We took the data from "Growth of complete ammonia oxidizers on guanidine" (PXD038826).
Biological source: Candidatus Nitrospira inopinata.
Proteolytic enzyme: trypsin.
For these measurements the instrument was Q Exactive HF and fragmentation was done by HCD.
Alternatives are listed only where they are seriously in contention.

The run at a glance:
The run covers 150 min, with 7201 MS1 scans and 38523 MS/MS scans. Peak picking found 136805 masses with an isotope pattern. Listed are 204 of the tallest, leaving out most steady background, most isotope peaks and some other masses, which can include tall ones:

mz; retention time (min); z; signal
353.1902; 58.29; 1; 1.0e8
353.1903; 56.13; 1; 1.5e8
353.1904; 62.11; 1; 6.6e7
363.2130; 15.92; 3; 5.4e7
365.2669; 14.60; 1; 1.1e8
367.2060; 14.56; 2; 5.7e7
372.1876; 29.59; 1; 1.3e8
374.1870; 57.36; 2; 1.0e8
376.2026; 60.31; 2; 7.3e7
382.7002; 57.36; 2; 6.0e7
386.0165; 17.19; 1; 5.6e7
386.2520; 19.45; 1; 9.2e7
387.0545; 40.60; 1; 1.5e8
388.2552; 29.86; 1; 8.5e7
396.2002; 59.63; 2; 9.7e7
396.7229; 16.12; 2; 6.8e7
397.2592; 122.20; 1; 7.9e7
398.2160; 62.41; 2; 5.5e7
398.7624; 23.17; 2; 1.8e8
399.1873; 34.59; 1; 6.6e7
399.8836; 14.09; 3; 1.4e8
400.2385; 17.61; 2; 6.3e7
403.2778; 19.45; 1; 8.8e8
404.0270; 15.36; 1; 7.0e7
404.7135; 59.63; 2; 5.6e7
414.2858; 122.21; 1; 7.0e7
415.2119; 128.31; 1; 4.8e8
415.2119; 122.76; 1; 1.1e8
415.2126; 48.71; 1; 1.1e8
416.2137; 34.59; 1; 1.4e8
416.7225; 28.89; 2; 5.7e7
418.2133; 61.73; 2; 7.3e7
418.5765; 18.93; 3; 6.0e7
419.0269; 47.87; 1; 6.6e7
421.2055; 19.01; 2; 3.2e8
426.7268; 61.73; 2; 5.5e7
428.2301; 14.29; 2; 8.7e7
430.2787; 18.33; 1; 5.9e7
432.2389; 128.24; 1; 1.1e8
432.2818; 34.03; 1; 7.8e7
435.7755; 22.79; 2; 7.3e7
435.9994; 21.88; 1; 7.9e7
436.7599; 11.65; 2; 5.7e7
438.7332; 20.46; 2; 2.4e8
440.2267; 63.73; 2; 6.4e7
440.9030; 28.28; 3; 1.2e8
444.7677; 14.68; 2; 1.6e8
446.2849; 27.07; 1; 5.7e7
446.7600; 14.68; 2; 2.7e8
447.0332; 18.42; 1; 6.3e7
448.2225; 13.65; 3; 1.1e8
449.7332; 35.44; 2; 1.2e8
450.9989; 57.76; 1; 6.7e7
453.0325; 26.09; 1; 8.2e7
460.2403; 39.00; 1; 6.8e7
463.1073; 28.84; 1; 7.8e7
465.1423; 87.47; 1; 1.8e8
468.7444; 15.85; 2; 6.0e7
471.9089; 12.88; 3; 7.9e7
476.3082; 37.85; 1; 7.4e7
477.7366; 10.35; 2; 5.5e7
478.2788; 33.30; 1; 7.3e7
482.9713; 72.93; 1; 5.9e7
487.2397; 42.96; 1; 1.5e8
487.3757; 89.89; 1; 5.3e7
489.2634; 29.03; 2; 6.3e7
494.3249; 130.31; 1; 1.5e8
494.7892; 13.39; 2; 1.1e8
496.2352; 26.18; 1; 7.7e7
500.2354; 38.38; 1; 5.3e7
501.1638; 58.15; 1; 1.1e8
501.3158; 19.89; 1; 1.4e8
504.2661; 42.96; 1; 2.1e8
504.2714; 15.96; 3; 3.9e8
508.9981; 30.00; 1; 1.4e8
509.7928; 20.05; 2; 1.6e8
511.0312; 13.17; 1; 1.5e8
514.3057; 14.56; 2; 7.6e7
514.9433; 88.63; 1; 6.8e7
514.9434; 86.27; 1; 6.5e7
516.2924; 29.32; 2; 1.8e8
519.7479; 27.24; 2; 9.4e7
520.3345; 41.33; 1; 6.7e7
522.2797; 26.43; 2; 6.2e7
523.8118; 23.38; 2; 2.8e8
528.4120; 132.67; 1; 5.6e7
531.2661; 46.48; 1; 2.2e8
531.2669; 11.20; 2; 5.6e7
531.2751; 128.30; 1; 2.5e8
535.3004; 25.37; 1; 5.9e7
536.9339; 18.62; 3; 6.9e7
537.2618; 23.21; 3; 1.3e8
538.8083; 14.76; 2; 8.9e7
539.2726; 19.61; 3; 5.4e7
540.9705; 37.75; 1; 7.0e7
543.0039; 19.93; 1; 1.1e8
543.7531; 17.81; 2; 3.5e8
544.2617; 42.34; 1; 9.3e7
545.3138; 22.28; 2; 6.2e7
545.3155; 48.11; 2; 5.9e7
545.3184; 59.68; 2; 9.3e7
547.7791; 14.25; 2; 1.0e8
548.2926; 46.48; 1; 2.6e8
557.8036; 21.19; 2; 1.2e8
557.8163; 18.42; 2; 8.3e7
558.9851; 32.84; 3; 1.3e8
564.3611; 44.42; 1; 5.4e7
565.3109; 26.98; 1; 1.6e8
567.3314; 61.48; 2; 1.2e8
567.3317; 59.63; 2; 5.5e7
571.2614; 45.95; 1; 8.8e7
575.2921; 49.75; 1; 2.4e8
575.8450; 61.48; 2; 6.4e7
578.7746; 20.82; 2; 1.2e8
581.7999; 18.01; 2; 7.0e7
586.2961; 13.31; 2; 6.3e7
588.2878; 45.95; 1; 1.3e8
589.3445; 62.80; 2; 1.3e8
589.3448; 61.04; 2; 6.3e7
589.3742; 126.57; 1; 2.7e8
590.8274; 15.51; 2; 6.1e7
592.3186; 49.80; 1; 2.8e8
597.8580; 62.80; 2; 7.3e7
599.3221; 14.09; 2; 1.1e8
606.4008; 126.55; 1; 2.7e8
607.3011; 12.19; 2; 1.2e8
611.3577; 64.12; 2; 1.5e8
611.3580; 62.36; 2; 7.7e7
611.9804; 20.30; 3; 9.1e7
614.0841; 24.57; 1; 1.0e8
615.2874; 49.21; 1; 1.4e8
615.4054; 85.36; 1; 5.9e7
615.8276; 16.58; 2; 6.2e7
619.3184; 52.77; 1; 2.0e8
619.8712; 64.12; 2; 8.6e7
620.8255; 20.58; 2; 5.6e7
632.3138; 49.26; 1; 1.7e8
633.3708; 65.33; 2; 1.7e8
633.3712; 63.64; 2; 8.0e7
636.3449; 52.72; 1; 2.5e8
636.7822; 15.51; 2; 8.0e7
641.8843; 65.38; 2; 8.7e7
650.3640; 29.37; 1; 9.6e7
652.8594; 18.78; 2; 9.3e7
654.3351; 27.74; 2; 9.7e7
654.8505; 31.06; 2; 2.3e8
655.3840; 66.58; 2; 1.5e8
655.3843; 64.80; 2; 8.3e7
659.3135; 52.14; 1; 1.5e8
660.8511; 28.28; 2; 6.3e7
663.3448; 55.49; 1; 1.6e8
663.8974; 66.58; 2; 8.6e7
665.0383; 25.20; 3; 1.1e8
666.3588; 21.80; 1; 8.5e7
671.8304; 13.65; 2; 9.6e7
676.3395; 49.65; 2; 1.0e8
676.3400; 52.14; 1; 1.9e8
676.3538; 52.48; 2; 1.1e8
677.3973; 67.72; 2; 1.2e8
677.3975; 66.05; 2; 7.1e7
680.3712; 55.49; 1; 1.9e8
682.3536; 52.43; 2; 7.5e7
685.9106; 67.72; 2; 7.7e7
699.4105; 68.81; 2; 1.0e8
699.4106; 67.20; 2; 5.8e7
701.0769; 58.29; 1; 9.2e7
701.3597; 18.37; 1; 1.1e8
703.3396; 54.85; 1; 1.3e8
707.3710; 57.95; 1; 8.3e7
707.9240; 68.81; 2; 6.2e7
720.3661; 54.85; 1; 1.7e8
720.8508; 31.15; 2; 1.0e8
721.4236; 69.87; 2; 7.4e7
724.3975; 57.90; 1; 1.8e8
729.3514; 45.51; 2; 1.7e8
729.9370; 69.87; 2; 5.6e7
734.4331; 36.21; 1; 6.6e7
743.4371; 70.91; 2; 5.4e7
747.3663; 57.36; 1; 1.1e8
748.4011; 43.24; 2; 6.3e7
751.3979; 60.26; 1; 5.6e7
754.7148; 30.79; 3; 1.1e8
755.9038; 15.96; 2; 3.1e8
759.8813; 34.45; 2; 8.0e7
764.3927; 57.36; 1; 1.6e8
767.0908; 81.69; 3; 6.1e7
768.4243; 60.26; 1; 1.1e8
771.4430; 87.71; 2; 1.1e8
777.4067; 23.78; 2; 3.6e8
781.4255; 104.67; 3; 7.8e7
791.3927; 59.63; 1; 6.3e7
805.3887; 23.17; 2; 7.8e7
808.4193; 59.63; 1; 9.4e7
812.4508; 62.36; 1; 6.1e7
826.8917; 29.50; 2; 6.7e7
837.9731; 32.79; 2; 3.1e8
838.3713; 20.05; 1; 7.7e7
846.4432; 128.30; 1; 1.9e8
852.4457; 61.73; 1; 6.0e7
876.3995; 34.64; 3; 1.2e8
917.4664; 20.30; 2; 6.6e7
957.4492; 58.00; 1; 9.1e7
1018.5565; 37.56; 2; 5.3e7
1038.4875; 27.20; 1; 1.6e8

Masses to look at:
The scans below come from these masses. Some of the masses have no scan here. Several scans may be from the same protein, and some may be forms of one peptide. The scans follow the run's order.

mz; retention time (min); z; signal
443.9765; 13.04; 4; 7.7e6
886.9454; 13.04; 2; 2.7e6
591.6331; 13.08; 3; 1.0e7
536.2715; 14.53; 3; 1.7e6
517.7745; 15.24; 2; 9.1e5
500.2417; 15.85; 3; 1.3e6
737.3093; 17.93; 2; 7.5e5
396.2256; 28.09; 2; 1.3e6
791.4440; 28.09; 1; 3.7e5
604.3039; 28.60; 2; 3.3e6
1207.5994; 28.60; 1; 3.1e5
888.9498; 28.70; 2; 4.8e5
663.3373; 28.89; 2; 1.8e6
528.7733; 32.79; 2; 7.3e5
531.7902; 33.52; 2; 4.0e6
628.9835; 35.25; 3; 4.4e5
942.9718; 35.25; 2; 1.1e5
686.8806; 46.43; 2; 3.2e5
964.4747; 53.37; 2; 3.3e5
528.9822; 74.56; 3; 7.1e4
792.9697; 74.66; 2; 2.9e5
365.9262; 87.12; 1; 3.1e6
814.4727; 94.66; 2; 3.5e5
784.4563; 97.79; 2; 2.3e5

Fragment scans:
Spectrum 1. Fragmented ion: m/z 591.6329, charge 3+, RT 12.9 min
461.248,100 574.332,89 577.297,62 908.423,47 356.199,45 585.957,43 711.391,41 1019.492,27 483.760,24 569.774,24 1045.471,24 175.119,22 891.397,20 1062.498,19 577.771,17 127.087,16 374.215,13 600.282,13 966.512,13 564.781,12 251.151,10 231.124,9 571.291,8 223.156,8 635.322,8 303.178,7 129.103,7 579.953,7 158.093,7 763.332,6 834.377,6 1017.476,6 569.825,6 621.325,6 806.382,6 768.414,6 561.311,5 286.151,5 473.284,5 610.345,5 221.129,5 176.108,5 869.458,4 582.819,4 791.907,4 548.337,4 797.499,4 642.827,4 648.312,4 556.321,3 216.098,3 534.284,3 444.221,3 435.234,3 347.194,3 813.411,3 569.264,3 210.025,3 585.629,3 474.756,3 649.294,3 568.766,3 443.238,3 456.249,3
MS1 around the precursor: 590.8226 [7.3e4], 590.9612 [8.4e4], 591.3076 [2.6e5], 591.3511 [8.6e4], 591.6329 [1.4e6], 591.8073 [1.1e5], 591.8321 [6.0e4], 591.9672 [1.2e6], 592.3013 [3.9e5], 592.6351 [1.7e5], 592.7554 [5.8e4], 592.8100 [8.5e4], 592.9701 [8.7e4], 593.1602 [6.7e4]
Identified fragments: 175.12 = y1, 303.18 = y3, 374.22 = y4, 461.25 = y5, 231.12 = y5 2+, 574.33 = y6, 711.39 = y7, 356.20 = y7 2+, 813.41 = y15 2+, 649.29 = b5, 763.33 = b6, 834.38 = b7, 891.40 = b8, 1062.50 = b9, 600.28 = b10 2+, 158.09 = y1-NH3, 286.15 = y3-NH3, 443.24 = y5-H2O, 444.22 = y5-NH3, 556.32 = y6-H2O, 347.19 = y7-H2O 2+, 1045.47 = b9-NH3, 648.31 = b11-NH3 2+, 221.13 = a2, 806.38 = a7, 585.63 = p-H2O 3+, 585.96 = p-NH3 3+, 216.10 = int(SAG), 223.16 = int(HL-CO), 251.15 = int(HL)
Top candidate: FTDRENAGK(carb)HLSAGAR - highly likely
From: Glyceraldehyde-3-phosphate dehydrogenase (gapA, A0A0S4KUP2, Candidatus Nitrospira)

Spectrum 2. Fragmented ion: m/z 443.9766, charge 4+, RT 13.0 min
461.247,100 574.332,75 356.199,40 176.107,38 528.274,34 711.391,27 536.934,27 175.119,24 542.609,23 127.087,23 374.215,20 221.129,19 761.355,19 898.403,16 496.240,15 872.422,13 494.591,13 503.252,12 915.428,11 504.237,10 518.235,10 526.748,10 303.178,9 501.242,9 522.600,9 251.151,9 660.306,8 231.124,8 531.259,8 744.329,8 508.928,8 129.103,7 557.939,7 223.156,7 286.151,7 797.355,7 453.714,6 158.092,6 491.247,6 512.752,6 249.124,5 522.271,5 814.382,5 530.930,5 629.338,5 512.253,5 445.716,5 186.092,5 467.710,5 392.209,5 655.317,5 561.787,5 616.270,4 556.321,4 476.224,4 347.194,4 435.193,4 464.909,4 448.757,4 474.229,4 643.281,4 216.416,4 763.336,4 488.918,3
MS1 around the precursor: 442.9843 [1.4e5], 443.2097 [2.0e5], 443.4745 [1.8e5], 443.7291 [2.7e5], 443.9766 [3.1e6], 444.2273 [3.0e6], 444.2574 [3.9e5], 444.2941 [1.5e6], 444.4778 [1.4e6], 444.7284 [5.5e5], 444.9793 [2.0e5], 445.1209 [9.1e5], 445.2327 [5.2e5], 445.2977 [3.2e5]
Same neutral mass and time as scan 1, whose b6, y3, y4, y5, y5 2+, y6, y7 and y7 2+ recur. So it is probably the same peptide, although on its own this scan gives no match.
Identified fragments: no ion series assigned
Top candidate: unknown

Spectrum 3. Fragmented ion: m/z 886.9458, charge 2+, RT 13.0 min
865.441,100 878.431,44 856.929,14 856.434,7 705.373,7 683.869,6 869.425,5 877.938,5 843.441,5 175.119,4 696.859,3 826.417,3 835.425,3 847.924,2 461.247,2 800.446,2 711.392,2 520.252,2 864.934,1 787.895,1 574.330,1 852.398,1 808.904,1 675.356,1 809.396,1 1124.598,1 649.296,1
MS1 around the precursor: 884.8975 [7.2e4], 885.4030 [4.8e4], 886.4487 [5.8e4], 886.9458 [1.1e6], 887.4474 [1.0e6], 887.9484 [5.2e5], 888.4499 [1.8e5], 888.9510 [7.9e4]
Identified fragments: 175.12 = y1, 461.25 = y5, 574.33 = y6, 711.39 = y7, 1124.60 = y11, 705.37 = y13 2+, 520.25 = b4, 649.30 = b5, 696.86 = y13-NH3 2+, 877.94 = p-H2O 2+, 878.43 = p-NH3 2+
Top candidate: FTDRENAGK(carb)HLSAGAR - less likely
From: Glyceraldehyde-3-phosphate dehydrogenase (gapA, A0A0S4KUP2, Candidatus Nitrospira), if the peptide is right

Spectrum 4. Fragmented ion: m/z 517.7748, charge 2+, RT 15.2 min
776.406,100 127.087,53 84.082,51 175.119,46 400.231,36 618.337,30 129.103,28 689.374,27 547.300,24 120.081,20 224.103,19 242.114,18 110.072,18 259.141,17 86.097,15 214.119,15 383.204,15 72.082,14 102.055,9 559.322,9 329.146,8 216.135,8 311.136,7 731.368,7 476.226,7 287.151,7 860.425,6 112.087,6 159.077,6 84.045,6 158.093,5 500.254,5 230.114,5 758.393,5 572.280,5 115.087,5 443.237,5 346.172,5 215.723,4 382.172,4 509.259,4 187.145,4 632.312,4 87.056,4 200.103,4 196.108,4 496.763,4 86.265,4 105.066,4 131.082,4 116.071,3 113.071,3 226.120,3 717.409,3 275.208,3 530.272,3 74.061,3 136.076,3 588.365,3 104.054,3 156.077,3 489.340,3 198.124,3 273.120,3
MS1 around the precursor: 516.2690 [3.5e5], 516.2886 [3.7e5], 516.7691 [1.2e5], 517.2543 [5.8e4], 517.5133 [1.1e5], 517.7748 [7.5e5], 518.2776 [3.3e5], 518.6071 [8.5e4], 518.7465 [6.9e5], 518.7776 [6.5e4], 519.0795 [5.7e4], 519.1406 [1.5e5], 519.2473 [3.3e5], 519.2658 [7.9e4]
Identified fragments: 175.12 = y1, 559.32 = y5, 731.37 = y7, 476.23 = b4, 632.31 = b6, 860.43 = b8, 158.09 = y1-NH3, 273.12 = y2-NH3, 287.15 = b2-NH3, 509.26 = p-NH3 2+, 72.08 = immonium V, 86.10 = immonium L/I, 112.09 = immonium R-NH3, 120.08 = immonium F
Top candidate: FRGDVGIDR - more likely than not
From: DUF748 domain-containing protein (NITINOP_2924, A0A0S4KXK6, Candidatus Nitrospira), if the peptide is right

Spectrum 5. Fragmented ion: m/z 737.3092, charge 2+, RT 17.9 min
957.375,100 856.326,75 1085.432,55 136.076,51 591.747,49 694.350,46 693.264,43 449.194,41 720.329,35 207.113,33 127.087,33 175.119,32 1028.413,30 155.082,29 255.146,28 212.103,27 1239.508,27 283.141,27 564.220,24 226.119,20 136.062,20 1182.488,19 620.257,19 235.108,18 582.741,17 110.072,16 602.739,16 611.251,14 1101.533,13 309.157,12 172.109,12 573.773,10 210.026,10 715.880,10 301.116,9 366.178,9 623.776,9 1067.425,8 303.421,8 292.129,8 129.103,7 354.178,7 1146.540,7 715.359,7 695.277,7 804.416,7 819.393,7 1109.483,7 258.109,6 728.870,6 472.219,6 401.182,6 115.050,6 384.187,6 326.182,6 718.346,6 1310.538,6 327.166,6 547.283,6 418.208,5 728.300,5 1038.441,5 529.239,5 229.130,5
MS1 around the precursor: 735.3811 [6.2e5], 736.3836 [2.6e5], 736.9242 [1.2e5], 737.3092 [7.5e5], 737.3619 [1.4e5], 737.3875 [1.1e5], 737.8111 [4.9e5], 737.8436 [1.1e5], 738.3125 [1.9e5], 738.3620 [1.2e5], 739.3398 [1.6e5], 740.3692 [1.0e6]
Identified fragments: 175.12 = y1, 449.19 = y3, 564.22 = y4, 693.26 = y5, 856.33 = y6, 957.38 = y7, 1028.41 = y8, 1085.43 = y9, 1182.49 = y10, 591.75 = y10 2+, 1239.51 = y11, 620.26 = y11 2+, 1310.54 = y12, 235.11 = b2, 292.13 = b3, 1067.43 = y9-H2O, 582.74 = y10-H2O 2+, 611.25 = y11-H2O 2+, 207.11 = a2, 728.30 = p-H2O 2+, 127.09 = int(GP-CO), 155.08 = int(GP), 212.10 = int(GPG), 226.12 = int(AGP), 283.14 = int(AGPG), 327.17 = int(PGAT), 136.08 = immonium Y
Top candidate: YAGPGATYEDNC(cam)R - almost certain
From: dITP/XTP pyrophosphatase (NITINOP_3010, A0A0S4KXQ9, Candidatus Nitrospira)

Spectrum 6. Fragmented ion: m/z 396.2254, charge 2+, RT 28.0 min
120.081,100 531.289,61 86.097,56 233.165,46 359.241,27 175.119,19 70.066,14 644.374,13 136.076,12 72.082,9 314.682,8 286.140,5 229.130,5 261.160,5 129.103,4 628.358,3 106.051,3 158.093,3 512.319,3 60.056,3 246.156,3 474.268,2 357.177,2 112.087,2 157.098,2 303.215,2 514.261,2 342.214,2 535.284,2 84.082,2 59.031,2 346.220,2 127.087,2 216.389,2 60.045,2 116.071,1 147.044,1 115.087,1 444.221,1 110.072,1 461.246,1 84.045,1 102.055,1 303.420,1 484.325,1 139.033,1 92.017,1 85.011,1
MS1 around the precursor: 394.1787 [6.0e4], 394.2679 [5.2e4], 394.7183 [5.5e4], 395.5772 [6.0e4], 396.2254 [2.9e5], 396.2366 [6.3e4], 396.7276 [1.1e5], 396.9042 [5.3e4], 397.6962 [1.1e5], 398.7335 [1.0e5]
Identified fragments: 175.12 = y1, 246.16 = y2, 359.24 = y3, 474.27 = y4, 531.29 = y5, 644.37 = y6, 261.16 = b2, 158.09 = y1-NH3, 229.13 = y2-NH3, 342.21 = y3-NH3, 514.26 = y5-NH3, 233.17 = a2, 286.14 = int(LGD), 357.18 = int(GDLA), 86.10 = immonium L/I, 112.09 = immonium R-NH3, 120.08 = immonium F
Top candidate: FLGDLAR - almost certain
From: Aminopyrimidine aminohydrolase (NITINOP_2201, A0A0S4KT07, Candidatus Nitrospira)

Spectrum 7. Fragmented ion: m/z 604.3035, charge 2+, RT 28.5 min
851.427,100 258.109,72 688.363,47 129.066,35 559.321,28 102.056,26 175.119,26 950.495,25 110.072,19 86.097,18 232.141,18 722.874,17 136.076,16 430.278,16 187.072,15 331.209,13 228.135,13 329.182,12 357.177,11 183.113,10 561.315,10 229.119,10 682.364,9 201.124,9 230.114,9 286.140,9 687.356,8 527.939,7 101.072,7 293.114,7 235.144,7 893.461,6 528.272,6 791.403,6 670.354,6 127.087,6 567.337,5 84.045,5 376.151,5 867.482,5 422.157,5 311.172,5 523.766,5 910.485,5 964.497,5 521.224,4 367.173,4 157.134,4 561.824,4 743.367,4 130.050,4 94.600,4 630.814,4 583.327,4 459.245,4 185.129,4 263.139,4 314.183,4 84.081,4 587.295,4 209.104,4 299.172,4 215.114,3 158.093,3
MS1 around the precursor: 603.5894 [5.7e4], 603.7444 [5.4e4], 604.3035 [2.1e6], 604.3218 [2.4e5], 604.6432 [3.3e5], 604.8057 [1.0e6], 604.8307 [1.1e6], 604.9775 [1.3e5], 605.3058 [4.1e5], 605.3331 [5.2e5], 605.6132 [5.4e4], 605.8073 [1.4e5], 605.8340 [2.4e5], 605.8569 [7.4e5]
Identified fragments: 175.12 = y1, 232.14 = y2, 331.21 = y3, 430.28 = y4, 559.32 = y5, 688.36 = y6, 851.43 = y7, 950.50 = y8, 129.07 = b2, 258.11 = b3, 357.18 = b4, 158.09 = y1-NH3, 215.11 = y2-NH3, 314.18 = y3-NH3, 670.35 = y6-H2O, 101.07 = a2, 230.11 = a3, 329.18 = a4, 187.07 = int(GE), 201.12 = int(EV-CO), 229.12 = int(EV), 235.14 = int(VY-CO), 263.14 = int(VY), 286.14 = int(GEV), 293.11 = int(YE), 422.16 = int(YEE), 521.22 = int(EVYE), 84.05 = immonium E-H2O, 102.06 = immonium E, 136.08 = immonium Y
Top candidate: AGEVYEEVVGR - almost certain
From: YtxH domain-containing protein (NITINOP_2372, A0A0S4KVI8, Candidatus Nitrospira)

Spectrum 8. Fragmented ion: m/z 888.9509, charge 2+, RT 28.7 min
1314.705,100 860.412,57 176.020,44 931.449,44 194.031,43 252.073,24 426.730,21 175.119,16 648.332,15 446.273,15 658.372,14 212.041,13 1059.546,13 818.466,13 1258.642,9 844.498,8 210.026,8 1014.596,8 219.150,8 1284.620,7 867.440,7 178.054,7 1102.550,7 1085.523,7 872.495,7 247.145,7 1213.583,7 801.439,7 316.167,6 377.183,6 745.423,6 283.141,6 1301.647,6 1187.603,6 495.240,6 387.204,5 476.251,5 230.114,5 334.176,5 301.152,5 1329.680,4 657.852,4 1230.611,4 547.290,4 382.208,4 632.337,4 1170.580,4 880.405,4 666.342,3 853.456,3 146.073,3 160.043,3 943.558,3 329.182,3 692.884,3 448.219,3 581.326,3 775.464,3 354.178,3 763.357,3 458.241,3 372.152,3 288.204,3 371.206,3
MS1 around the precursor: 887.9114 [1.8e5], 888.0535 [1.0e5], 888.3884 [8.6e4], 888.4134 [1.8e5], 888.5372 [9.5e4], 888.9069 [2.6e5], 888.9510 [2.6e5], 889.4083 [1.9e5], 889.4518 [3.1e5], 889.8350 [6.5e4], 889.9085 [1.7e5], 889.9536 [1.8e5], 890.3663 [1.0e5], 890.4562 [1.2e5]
Identified fragments: 175.12 = y1, 288.20 = y2, 446.27 = y4, 648.33 = y6, 763.36 = y7, 860.41 = y8, 931.45 = y9, 1102.55 = y10, 1230.61 = y11, 1301.65 = y12, 247.15 = b2, 334.18 = b3, 476.25 = b5, 547.29 = b6, 1085.52 = y10-NH3, 1213.58 = y11-NH3, 1284.62 = y12-NH3, 316.17 = b3-H2O, 387.20 = b4-H2O, 458.24 = b5-H2O, 219.15 = a2, 230.11 = int(SAA), 301.15 = int(SAAA), 371.21 = int(AQK(carb)), 377.18 = int(FSAA)
Top candidate: VFSAAAQK(carb)APDSDSALR - highly likely
From: Aminopyrimidine aminohydrolase (NITINOP_2201, A0A0S4KT07, Candidatus Nitrospira)

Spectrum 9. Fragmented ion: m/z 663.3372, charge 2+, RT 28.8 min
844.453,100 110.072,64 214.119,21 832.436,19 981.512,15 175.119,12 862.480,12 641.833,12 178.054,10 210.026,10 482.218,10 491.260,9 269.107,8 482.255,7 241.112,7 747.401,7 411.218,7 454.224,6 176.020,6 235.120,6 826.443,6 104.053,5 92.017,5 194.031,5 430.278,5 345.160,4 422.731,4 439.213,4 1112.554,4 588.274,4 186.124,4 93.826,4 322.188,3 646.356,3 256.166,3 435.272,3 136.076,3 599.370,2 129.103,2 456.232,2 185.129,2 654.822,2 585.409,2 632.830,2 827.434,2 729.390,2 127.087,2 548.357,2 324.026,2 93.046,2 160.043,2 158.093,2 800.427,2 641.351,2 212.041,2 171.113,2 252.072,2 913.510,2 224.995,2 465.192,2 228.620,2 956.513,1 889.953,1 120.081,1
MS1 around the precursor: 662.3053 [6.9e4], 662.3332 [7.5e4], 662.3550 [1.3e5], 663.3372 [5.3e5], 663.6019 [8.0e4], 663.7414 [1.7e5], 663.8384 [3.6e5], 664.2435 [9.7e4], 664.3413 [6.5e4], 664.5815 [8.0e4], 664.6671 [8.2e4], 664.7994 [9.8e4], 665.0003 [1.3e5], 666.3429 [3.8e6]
Identified fragments: 175.12 = y1, 430.28 = y4, 646.36 = y6, 747.40 = y7, 844.45 = y8, 422.73 = y8 2+, 981.51 = y9, 491.26 = y9 2+, 1112.55 = y10, 214.12 = b2, 345.16 = b3, 482.22 = b4, 158.09 = y1-NH3, 729.39 = y7-H2O, 826.44 = y8-H2O, 827.43 = y8-NH3, 482.26 = y9-H2O 2+, 186.12 = a2, 454.22 = a4, 654.82 = p-NH3 2+, 185.13 = int(AL), 235.12 = int(HP), 241.11 = int(MH-CO), 256.17 = int(AAL), 269.11 = int(MH), 104.05 = immonium M, 110.07 = immonium H
Top candidate: (carb)-GIMHPTSEAALR - highly likely
From: Glutamate--tRNA ligase (gltX, A0A0S4KQP0, Candidatus Nitrospira)

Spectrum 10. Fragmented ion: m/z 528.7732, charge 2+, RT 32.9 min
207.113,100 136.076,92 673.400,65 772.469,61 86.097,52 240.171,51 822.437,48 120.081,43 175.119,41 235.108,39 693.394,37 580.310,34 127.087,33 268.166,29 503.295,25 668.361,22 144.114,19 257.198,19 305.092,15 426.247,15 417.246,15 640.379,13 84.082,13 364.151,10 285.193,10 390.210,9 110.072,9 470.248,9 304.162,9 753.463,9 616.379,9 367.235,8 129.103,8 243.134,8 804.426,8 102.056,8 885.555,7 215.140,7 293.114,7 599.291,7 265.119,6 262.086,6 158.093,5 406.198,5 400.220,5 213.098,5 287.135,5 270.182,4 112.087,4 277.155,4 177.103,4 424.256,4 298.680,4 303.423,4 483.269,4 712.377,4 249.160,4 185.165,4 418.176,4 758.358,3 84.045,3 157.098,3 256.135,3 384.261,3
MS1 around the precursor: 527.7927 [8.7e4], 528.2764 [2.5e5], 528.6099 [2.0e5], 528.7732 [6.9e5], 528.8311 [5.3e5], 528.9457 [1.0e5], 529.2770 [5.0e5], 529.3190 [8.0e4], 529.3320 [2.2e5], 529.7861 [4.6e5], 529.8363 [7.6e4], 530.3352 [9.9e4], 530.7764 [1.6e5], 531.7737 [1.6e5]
Identified fragments: 175.12 = y1, 304.16 = y2, 417.25 = y3, 580.31 = y4, 693.39 = y5, 822.44 = y6, 235.11 = b2, 364.15 = b3, 158.09 = y1-NH3, 287.14 = y2-NH3, 400.22 = y3-NH3, 804.43 = y6-H2O, 207.11 = a2, 215.14 = int(EL-CO), 243.13 = int(EL), 249.16 = int(LY-CO), 265.12 = int(YE-CO), 277.16 = int(LY), 293.11 = int(YE), 406.20 = int(YEL), 84.05 = immonium E-H2O, 86.10 = immonium L/I, 102.06 = immonium E, 112.09 = immonium R-NH3, 136.08 = immonium Y
Top candidate: AYELYLER - almost certain
From: DUF2934 domain-containing protein (NITINOP_2950, A0A0S4L1Q0, Candidatus Nitrospira)

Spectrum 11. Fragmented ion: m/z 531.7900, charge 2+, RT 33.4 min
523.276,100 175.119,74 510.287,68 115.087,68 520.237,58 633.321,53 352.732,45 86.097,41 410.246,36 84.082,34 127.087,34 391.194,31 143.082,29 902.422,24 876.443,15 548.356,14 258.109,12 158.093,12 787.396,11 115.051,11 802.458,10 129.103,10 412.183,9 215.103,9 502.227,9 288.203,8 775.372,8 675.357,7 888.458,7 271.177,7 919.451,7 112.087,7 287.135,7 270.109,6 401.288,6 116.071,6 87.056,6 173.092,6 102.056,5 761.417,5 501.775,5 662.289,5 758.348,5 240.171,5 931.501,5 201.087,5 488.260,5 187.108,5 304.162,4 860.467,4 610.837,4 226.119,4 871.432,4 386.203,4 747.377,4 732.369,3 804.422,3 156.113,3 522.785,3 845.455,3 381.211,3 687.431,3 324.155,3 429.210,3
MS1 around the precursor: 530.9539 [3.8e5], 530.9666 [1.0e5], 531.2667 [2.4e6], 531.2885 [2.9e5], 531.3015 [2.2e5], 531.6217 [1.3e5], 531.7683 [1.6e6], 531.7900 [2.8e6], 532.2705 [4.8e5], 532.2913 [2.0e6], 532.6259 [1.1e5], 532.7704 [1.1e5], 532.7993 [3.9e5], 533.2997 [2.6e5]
Identified fragments: 175.12 = y1, 288.20 = y2, 401.29 = y3, 548.36 = y4, 662.29 = b6, 775.37 = b7, 888.46 = b8, 158.09 = y1-NH3, 271.18 = y2-NH3, 758.35 = b7-NH3, 871.43 = b8-NH3, 747.38 = a7, 860.47 = a8, 522.79 = p-H2O 2+, 523.28 = p-NH3 2+, 86.10 = immonium L/I, 112.09 = immonium R-NH3
Top candidate: (carb)-QQGGTFILR - more likely than not
From: Glutamate--tRNA ligase (gltX, A0A0S4KQP0, Candidatus Nitrospira), if the peptide is right

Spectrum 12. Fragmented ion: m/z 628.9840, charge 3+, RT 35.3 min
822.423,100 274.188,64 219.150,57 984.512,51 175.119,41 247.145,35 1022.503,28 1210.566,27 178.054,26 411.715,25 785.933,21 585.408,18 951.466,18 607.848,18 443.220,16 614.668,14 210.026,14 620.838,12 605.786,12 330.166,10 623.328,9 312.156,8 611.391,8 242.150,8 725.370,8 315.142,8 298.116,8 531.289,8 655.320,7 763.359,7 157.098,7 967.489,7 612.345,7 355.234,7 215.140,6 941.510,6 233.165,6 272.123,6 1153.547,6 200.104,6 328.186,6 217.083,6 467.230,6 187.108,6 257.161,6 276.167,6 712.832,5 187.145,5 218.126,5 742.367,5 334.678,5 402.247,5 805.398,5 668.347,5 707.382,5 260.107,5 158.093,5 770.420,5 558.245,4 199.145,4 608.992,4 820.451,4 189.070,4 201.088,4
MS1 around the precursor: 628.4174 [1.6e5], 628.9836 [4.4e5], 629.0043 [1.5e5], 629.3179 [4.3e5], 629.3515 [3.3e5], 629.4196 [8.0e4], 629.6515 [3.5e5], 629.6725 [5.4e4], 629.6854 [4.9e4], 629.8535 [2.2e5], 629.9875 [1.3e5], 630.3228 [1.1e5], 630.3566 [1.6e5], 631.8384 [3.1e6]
Identified fragments: 175.12 = y1, 274.19 = y2, 402.25 = y3, 531.29 = y4, 668.35 = y5, 334.68 = y5 2+, 725.37 = y6, 822.42 = y7, 411.72 = y7 2+, 951.47 = y8, 1022.50 = y9, 1153.55 = y10, 1210.57 = y11, 605.79 = y11 2+, 655.32 = y12 2+, 712.83 = y13 2+, 763.36 = y14 2+, 247.15 = b2, 158.09 = y1-NH3, 257.16 = y2-NH3, 805.40 = y7-NH3, 467.23 = y8-H2O 2+, 219.15 = a2, 157.10 = int(VG), 187.15 = int(LT-CO), 189.07 = int(GM), 201.09 = int(AE), 215.14 = int(LT), 217.08 = int(TD), 260.11 = int(GMA), 272.12 = int(DVG), 312.16 = int(LTD-H2O), 330.17 = int(LTD)
Top candidate: VFLTDVGMAEPGHEQVR - almost certain
From: DUF748 domain-containing protein (NITINOP_2924, A0A0S4KXK6, Candidatus Nitrospira)

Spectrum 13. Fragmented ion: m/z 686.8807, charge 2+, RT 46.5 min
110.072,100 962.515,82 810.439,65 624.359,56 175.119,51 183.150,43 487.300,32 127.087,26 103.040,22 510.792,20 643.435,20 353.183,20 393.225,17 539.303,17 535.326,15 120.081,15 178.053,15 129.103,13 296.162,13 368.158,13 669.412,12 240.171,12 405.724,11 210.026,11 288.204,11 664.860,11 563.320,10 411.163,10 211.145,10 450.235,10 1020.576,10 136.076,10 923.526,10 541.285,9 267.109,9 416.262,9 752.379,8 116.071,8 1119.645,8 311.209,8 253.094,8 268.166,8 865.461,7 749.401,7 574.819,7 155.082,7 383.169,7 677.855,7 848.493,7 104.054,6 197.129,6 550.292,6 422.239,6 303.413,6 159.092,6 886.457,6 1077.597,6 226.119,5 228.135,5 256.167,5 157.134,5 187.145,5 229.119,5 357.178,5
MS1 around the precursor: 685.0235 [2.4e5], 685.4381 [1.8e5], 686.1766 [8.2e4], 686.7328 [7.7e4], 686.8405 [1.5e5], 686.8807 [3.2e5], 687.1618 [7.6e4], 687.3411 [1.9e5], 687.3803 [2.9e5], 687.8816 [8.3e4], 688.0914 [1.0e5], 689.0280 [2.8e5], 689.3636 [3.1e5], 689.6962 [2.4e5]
Identified fragments: 175.12 = y1, 288.20 = y2, 416.26 = y3, 487.30 = y4, 624.36 = y5, 810.44 = y6, 405.72 = y6 2+, 923.53 = y7, 1020.58 = y8, 510.79 = y8 2+, 1077.60 = y9, 539.30 = y9 2+, 574.82 = y10 2+, 296.16 = b3, 353.18 = b4, 450.24 = b5, 563.32 = b6, 749.40 = b7, 886.46 = b8, 197.13 = a2, 268.17 = a3, 422.24 = a5, 535.33 = a6, 127.09 = int(GP-CO), 155.08 = int(GP), 183.15 = int(PI-CO), 211.15 = int(PI), 226.12 = int(AGP), 110.07 = immonium H, 159.09 = immonium W
Top candidate: (pyro)-QLAGPIWHAQLR - almost certain
From: Aminopyrimidine aminohydrolase (NITINOP_2201, A0A0S4KT07, Candidatus Nitrospira)

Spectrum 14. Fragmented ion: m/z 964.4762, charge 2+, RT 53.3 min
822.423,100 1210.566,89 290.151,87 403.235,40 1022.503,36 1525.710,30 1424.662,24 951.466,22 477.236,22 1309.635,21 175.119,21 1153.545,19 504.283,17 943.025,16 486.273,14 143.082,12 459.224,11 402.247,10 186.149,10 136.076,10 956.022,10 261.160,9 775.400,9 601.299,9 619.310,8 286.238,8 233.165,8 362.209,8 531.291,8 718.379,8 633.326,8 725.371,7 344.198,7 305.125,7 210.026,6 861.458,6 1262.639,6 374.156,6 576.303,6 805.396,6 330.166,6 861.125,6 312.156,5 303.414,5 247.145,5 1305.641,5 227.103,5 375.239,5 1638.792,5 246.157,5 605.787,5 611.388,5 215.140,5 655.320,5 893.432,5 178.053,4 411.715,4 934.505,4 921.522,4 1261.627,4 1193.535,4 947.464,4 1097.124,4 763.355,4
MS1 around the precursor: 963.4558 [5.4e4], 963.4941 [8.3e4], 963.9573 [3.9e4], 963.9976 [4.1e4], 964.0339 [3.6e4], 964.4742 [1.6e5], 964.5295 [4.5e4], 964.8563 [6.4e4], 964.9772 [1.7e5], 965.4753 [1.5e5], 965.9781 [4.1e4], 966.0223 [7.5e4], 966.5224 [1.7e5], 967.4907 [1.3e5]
Relative to scan 12, this peptide measures about 43.01 Da heavier. The peaks in common include scan 12's y7, y8, y9, y10, y11, y11 2+, y12 2+ and y14 2+. Shifted by that mass: scan 12's b2 to 290.15.
Identified fragments: 175.12 = y1, 402.25 = y3, 531.29 = y4, 725.37 = y6, 822.42 = y7, 951.47 = y8, 1022.50 = y9, 1153.55 = y10, 1210.57 = y11, 605.79 = y11 2+, 1309.64 = y12, 655.32 = y12 2+, 1424.66 = y13, 1525.71 = y14, 763.36 = y14 2+, 1638.79 = y15, 893.43 = y16 2+, 143.08 = b1, 290.15 = b2, 403.24 = b3, 504.28 = b4, 619.31 = b5, 718.38 = b6, 775.40 = b7, 805.40 = y7-NH3, 1193.54 = y11-NH3, 486.27 = b4-H2O, 601.30 = b5-H2O, 375.24 = a3, 215.14 = int(LT), 227.10 = int(EP), 233.17 = int(FL-CO), 261.16 = int(FL), 312.16 = int(LTD-H2O), 330.17 = int(LTD), 344.20 = int(FLT-H2O), 362.21 = int(FLT), 477.24 = int(FLTD)
Top candidate: (carb)-VFLTDVGMAEPGHEQVR - highly likely
From: DUF748 domain-containing protein (NITINOP_2924, A0A0S4KXK6, Candidatus Nitrospira)

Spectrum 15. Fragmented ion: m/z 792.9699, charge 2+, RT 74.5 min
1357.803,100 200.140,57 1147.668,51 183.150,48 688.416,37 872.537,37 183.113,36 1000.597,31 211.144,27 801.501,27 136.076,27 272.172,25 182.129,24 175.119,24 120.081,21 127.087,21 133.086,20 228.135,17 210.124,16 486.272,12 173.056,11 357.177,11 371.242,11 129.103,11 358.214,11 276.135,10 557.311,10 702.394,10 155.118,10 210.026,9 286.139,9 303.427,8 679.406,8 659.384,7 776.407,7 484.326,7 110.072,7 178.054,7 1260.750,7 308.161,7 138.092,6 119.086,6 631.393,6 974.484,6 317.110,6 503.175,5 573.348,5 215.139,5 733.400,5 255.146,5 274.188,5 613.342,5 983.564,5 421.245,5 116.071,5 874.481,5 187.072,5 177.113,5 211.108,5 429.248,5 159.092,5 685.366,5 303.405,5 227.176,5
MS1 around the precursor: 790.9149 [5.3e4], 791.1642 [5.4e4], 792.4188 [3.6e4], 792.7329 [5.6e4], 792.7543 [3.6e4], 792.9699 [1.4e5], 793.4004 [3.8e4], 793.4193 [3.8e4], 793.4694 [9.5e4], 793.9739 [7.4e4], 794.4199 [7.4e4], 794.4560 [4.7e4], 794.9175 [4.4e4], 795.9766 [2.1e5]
Identified fragments: 175.12 = y1, 272.17 = y2, 371.24 = y3, 484.33 = y4, 631.39 = y5, 688.42 = y6, 801.50 = y7, 872.54 = y8, 1000.60 = y9, 1147.67 = y10, 1260.75 = y11, 1357.80 = y12, 679.41 = y12 2+, 228.14 = b2, 255.15 = y2-NH3, 983.56 = y9-NH3, 210.12 = b2-H2O, 211.11 = b2-NH3, 308.16 = b3-NH3, 421.25 = b4-NH3, 200.14 = a2, 183.15 = int(PI-CO), 211.14 = int(PI), 276.14 = int(FQ), 358.21 = int(PIF), 486.27 = int(PIFQ), 557.31 = int(PIFQA), 120.08 = immonium F
Top candidate: QVPIFQALGFLVPR - almost certain
From: Glutamate--tRNA ligase (gltX, A0A0S4KQP0, Candidatus Nitrospira)

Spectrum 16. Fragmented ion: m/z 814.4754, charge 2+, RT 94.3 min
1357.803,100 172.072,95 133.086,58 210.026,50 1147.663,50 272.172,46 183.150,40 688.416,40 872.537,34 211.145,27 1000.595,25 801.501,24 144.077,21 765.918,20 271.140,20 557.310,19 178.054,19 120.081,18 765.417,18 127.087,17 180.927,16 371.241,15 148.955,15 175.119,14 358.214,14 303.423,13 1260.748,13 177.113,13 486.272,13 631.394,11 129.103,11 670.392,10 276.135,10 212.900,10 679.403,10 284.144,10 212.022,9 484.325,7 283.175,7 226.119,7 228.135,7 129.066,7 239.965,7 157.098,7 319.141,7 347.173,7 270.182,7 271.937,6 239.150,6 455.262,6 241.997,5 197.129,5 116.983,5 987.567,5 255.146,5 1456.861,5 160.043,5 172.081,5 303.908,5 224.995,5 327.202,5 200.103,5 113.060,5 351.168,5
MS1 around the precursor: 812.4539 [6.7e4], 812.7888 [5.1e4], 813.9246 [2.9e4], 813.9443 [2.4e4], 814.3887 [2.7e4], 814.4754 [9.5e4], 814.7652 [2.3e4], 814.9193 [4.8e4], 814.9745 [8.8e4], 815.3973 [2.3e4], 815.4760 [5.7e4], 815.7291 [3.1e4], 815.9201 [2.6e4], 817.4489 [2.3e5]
Against scan 15, the neutral mass is about 43.01 Da heavier. Shared peaks include that scan's y6, y7, y8, y9, y10, y11, y12 and y12 2+. Shifted by that mass: scan 15's b2 to 271.14.
Identified fragments: 175.12 = y1, 272.17 = y2, 371.24 = y3, 484.33 = y4, 631.39 = y5, 688.42 = y6, 801.50 = y7, 872.54 = y8, 1000.60 = y9, 1147.66 = y10, 1260.75 = y11, 1357.80 = y12, 679.40 = y12 2+, 1456.86 = y13, 172.07 = b1, 271.14 = b2, 255.15 = y2-NH3, 351.17 = b3-NH3, 144.08 = a1, 183.15 = int(PI-CO), 197.13 = int(VP), 200.10 = int(QA), 211.15 = int(PI), 276.14 = int(FQ), 347.17 = int(FQA), 358.21 = int(PIF), 486.27 = int(PIFQ), 557.31 = int(PIFQA), 670.39 = int(PIFQAL), 120.08 = immonium F
Top candidate: (carb)-QVPIFQALGFLVPR - highly likely
From: Glutamate--tRNA ligase (gltX, A0A0S4KQP0, Candidatus Nitrospira)

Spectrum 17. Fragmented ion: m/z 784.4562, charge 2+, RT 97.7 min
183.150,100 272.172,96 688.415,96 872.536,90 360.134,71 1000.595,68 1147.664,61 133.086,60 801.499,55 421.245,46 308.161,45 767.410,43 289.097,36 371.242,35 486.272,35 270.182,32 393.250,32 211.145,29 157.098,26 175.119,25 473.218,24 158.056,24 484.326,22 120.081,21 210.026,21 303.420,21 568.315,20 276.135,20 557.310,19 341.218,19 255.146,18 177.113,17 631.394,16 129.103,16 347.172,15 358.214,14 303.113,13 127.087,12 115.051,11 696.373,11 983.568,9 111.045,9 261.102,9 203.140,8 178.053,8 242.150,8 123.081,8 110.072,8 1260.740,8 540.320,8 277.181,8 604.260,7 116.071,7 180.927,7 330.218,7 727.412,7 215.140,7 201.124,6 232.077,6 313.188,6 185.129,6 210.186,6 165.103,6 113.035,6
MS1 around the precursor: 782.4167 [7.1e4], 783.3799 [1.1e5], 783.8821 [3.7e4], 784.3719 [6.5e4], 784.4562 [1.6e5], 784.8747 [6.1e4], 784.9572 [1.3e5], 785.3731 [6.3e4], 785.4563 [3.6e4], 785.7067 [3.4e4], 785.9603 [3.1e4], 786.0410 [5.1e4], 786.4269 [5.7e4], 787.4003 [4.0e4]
Relative to scan 15, this peptide measures about 17.03 Da lighter. Recurring here: scan 15's y4, y5, y6, y7, y8, y9, y10 and y11.
Identified fragments: 175.12 = y1, 272.17 = y2, 371.24 = y3, 484.33 = y4, 631.39 = y5, 688.42 = y6, 801.50 = y7, 872.54 = y8, 1000.60 = y9, 1147.66 = y10, 1260.74 = y11, 308.16 = b3, 421.25 = b4, 568.32 = b5, 696.37 = b6, 767.41 = b7, 255.15 = y2-NH3, 983.57 = y9-NH3, 393.25 = a4, 540.32 = a5, 183.15 = int(PI-CO), 185.13 = int(AL), 211.15 = int(PI), 242.15 = int(ALG), 276.14 = int(FQ), 313.19 = int(QAL), 347.17 = int(FQA), 358.21 = int(PIF), 486.27 = int(PIFQ), 557.31 = int(PIFQA), 120.08 = immonium F
Top candidate: (pyro)-QVPIFQALGFLVPR - almost certain
From: Glutamate--tRNA ligase (gltX, A0A0S4KQP0, Candidatus Nitrospira)

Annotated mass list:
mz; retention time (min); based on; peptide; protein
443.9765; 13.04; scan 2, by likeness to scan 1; FTDRENAGK(carb)HLSAGAR; gapA
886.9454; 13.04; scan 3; FTDRENAGK(carb)HLSAGAR (only a guess); gapA, if the peptide is right
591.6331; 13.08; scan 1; FTDRENAGK(carb)HLSAGAR; gapA
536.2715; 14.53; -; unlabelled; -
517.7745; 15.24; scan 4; FRGDVGIDR (uncertain); DUF748 domain-containing protein (A0A0S4KXK6), if the peptide is right
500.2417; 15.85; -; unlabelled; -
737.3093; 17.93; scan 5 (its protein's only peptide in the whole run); YAGPGATYEDNC(cam)R; dITP/XTP pyrophosphatase (A0A0S4KXQ9) (rests on one peptide)
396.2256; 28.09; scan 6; FLGDLAR; Aminopyrimidine aminohydrolase (A0A0S4KT07)
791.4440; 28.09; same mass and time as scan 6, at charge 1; FLGDLAR; Aminopyrimidine aminohydrolase (A0A0S4KT07)
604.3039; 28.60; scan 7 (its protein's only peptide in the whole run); AGEVYEEVVGR; YtxH domain-containing protein (A0A0S4KVI8) (rests on one peptide)
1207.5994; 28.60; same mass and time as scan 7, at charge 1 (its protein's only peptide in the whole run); AGEVYEEVVGR; YtxH domain-containing protein (A0A0S4KVI8) (rests on one peptide)
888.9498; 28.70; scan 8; VFSAAAQK(carb)APDSDSALR; Aminopyrimidine aminohydrolase (A0A0S4KT07)
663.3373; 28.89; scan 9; (carb)-GIMHPTSEAALR; gltX
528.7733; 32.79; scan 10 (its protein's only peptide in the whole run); AYELYLER; DUF2934 domain-containing protein (A0A0S4L1Q0) (rests on one peptide)
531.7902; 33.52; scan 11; (carb)-QQGGTFILR (uncertain); gltX, if the peptide is right
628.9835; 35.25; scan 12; VFLTDVGMAEPGHEQVR; DUF748 domain-containing protein (A0A0S4KXK6)
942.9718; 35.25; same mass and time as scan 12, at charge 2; VFLTDVGMAEPGHEQVR; DUF748 domain-containing protein (A0A0S4KXK6)
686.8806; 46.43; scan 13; (pyro)-QLAGPIWHAQLR; Aminopyrimidine aminohydrolase (A0A0S4KT07)
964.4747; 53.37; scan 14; (carb)-VFLTDVGMAEPGHEQVR; DUF748 domain-containing protein (A0A0S4KXK6)
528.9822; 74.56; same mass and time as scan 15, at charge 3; QVPIFQALGFLVPR; gltX
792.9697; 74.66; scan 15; QVPIFQALGFLVPR; gltX
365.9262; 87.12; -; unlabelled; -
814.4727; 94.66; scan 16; (carb)-QVPIFQALGFLVPR; gltX
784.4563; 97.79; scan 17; (pyro)-QVPIFQALGFLVPR; gltX

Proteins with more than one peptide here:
- Scans 6, 8 and 13: 3 peptides of Aminopyrimidine aminohydrolase (NITINOP_2201, A0A0S4KT07, Candidatus Nitrospira). These scans cover residues 9-20 and 47-70 of its 222 residues.
- Scans 9, 15, 16 and 17: 2 peptides of Glutamate--tRNA ligase (gltX, A0A0S4KQP0, Candidatus Nitrospira). These scans cover residues 130-141 and 210-223 of its 473 residues. Scan 11 may belong here too.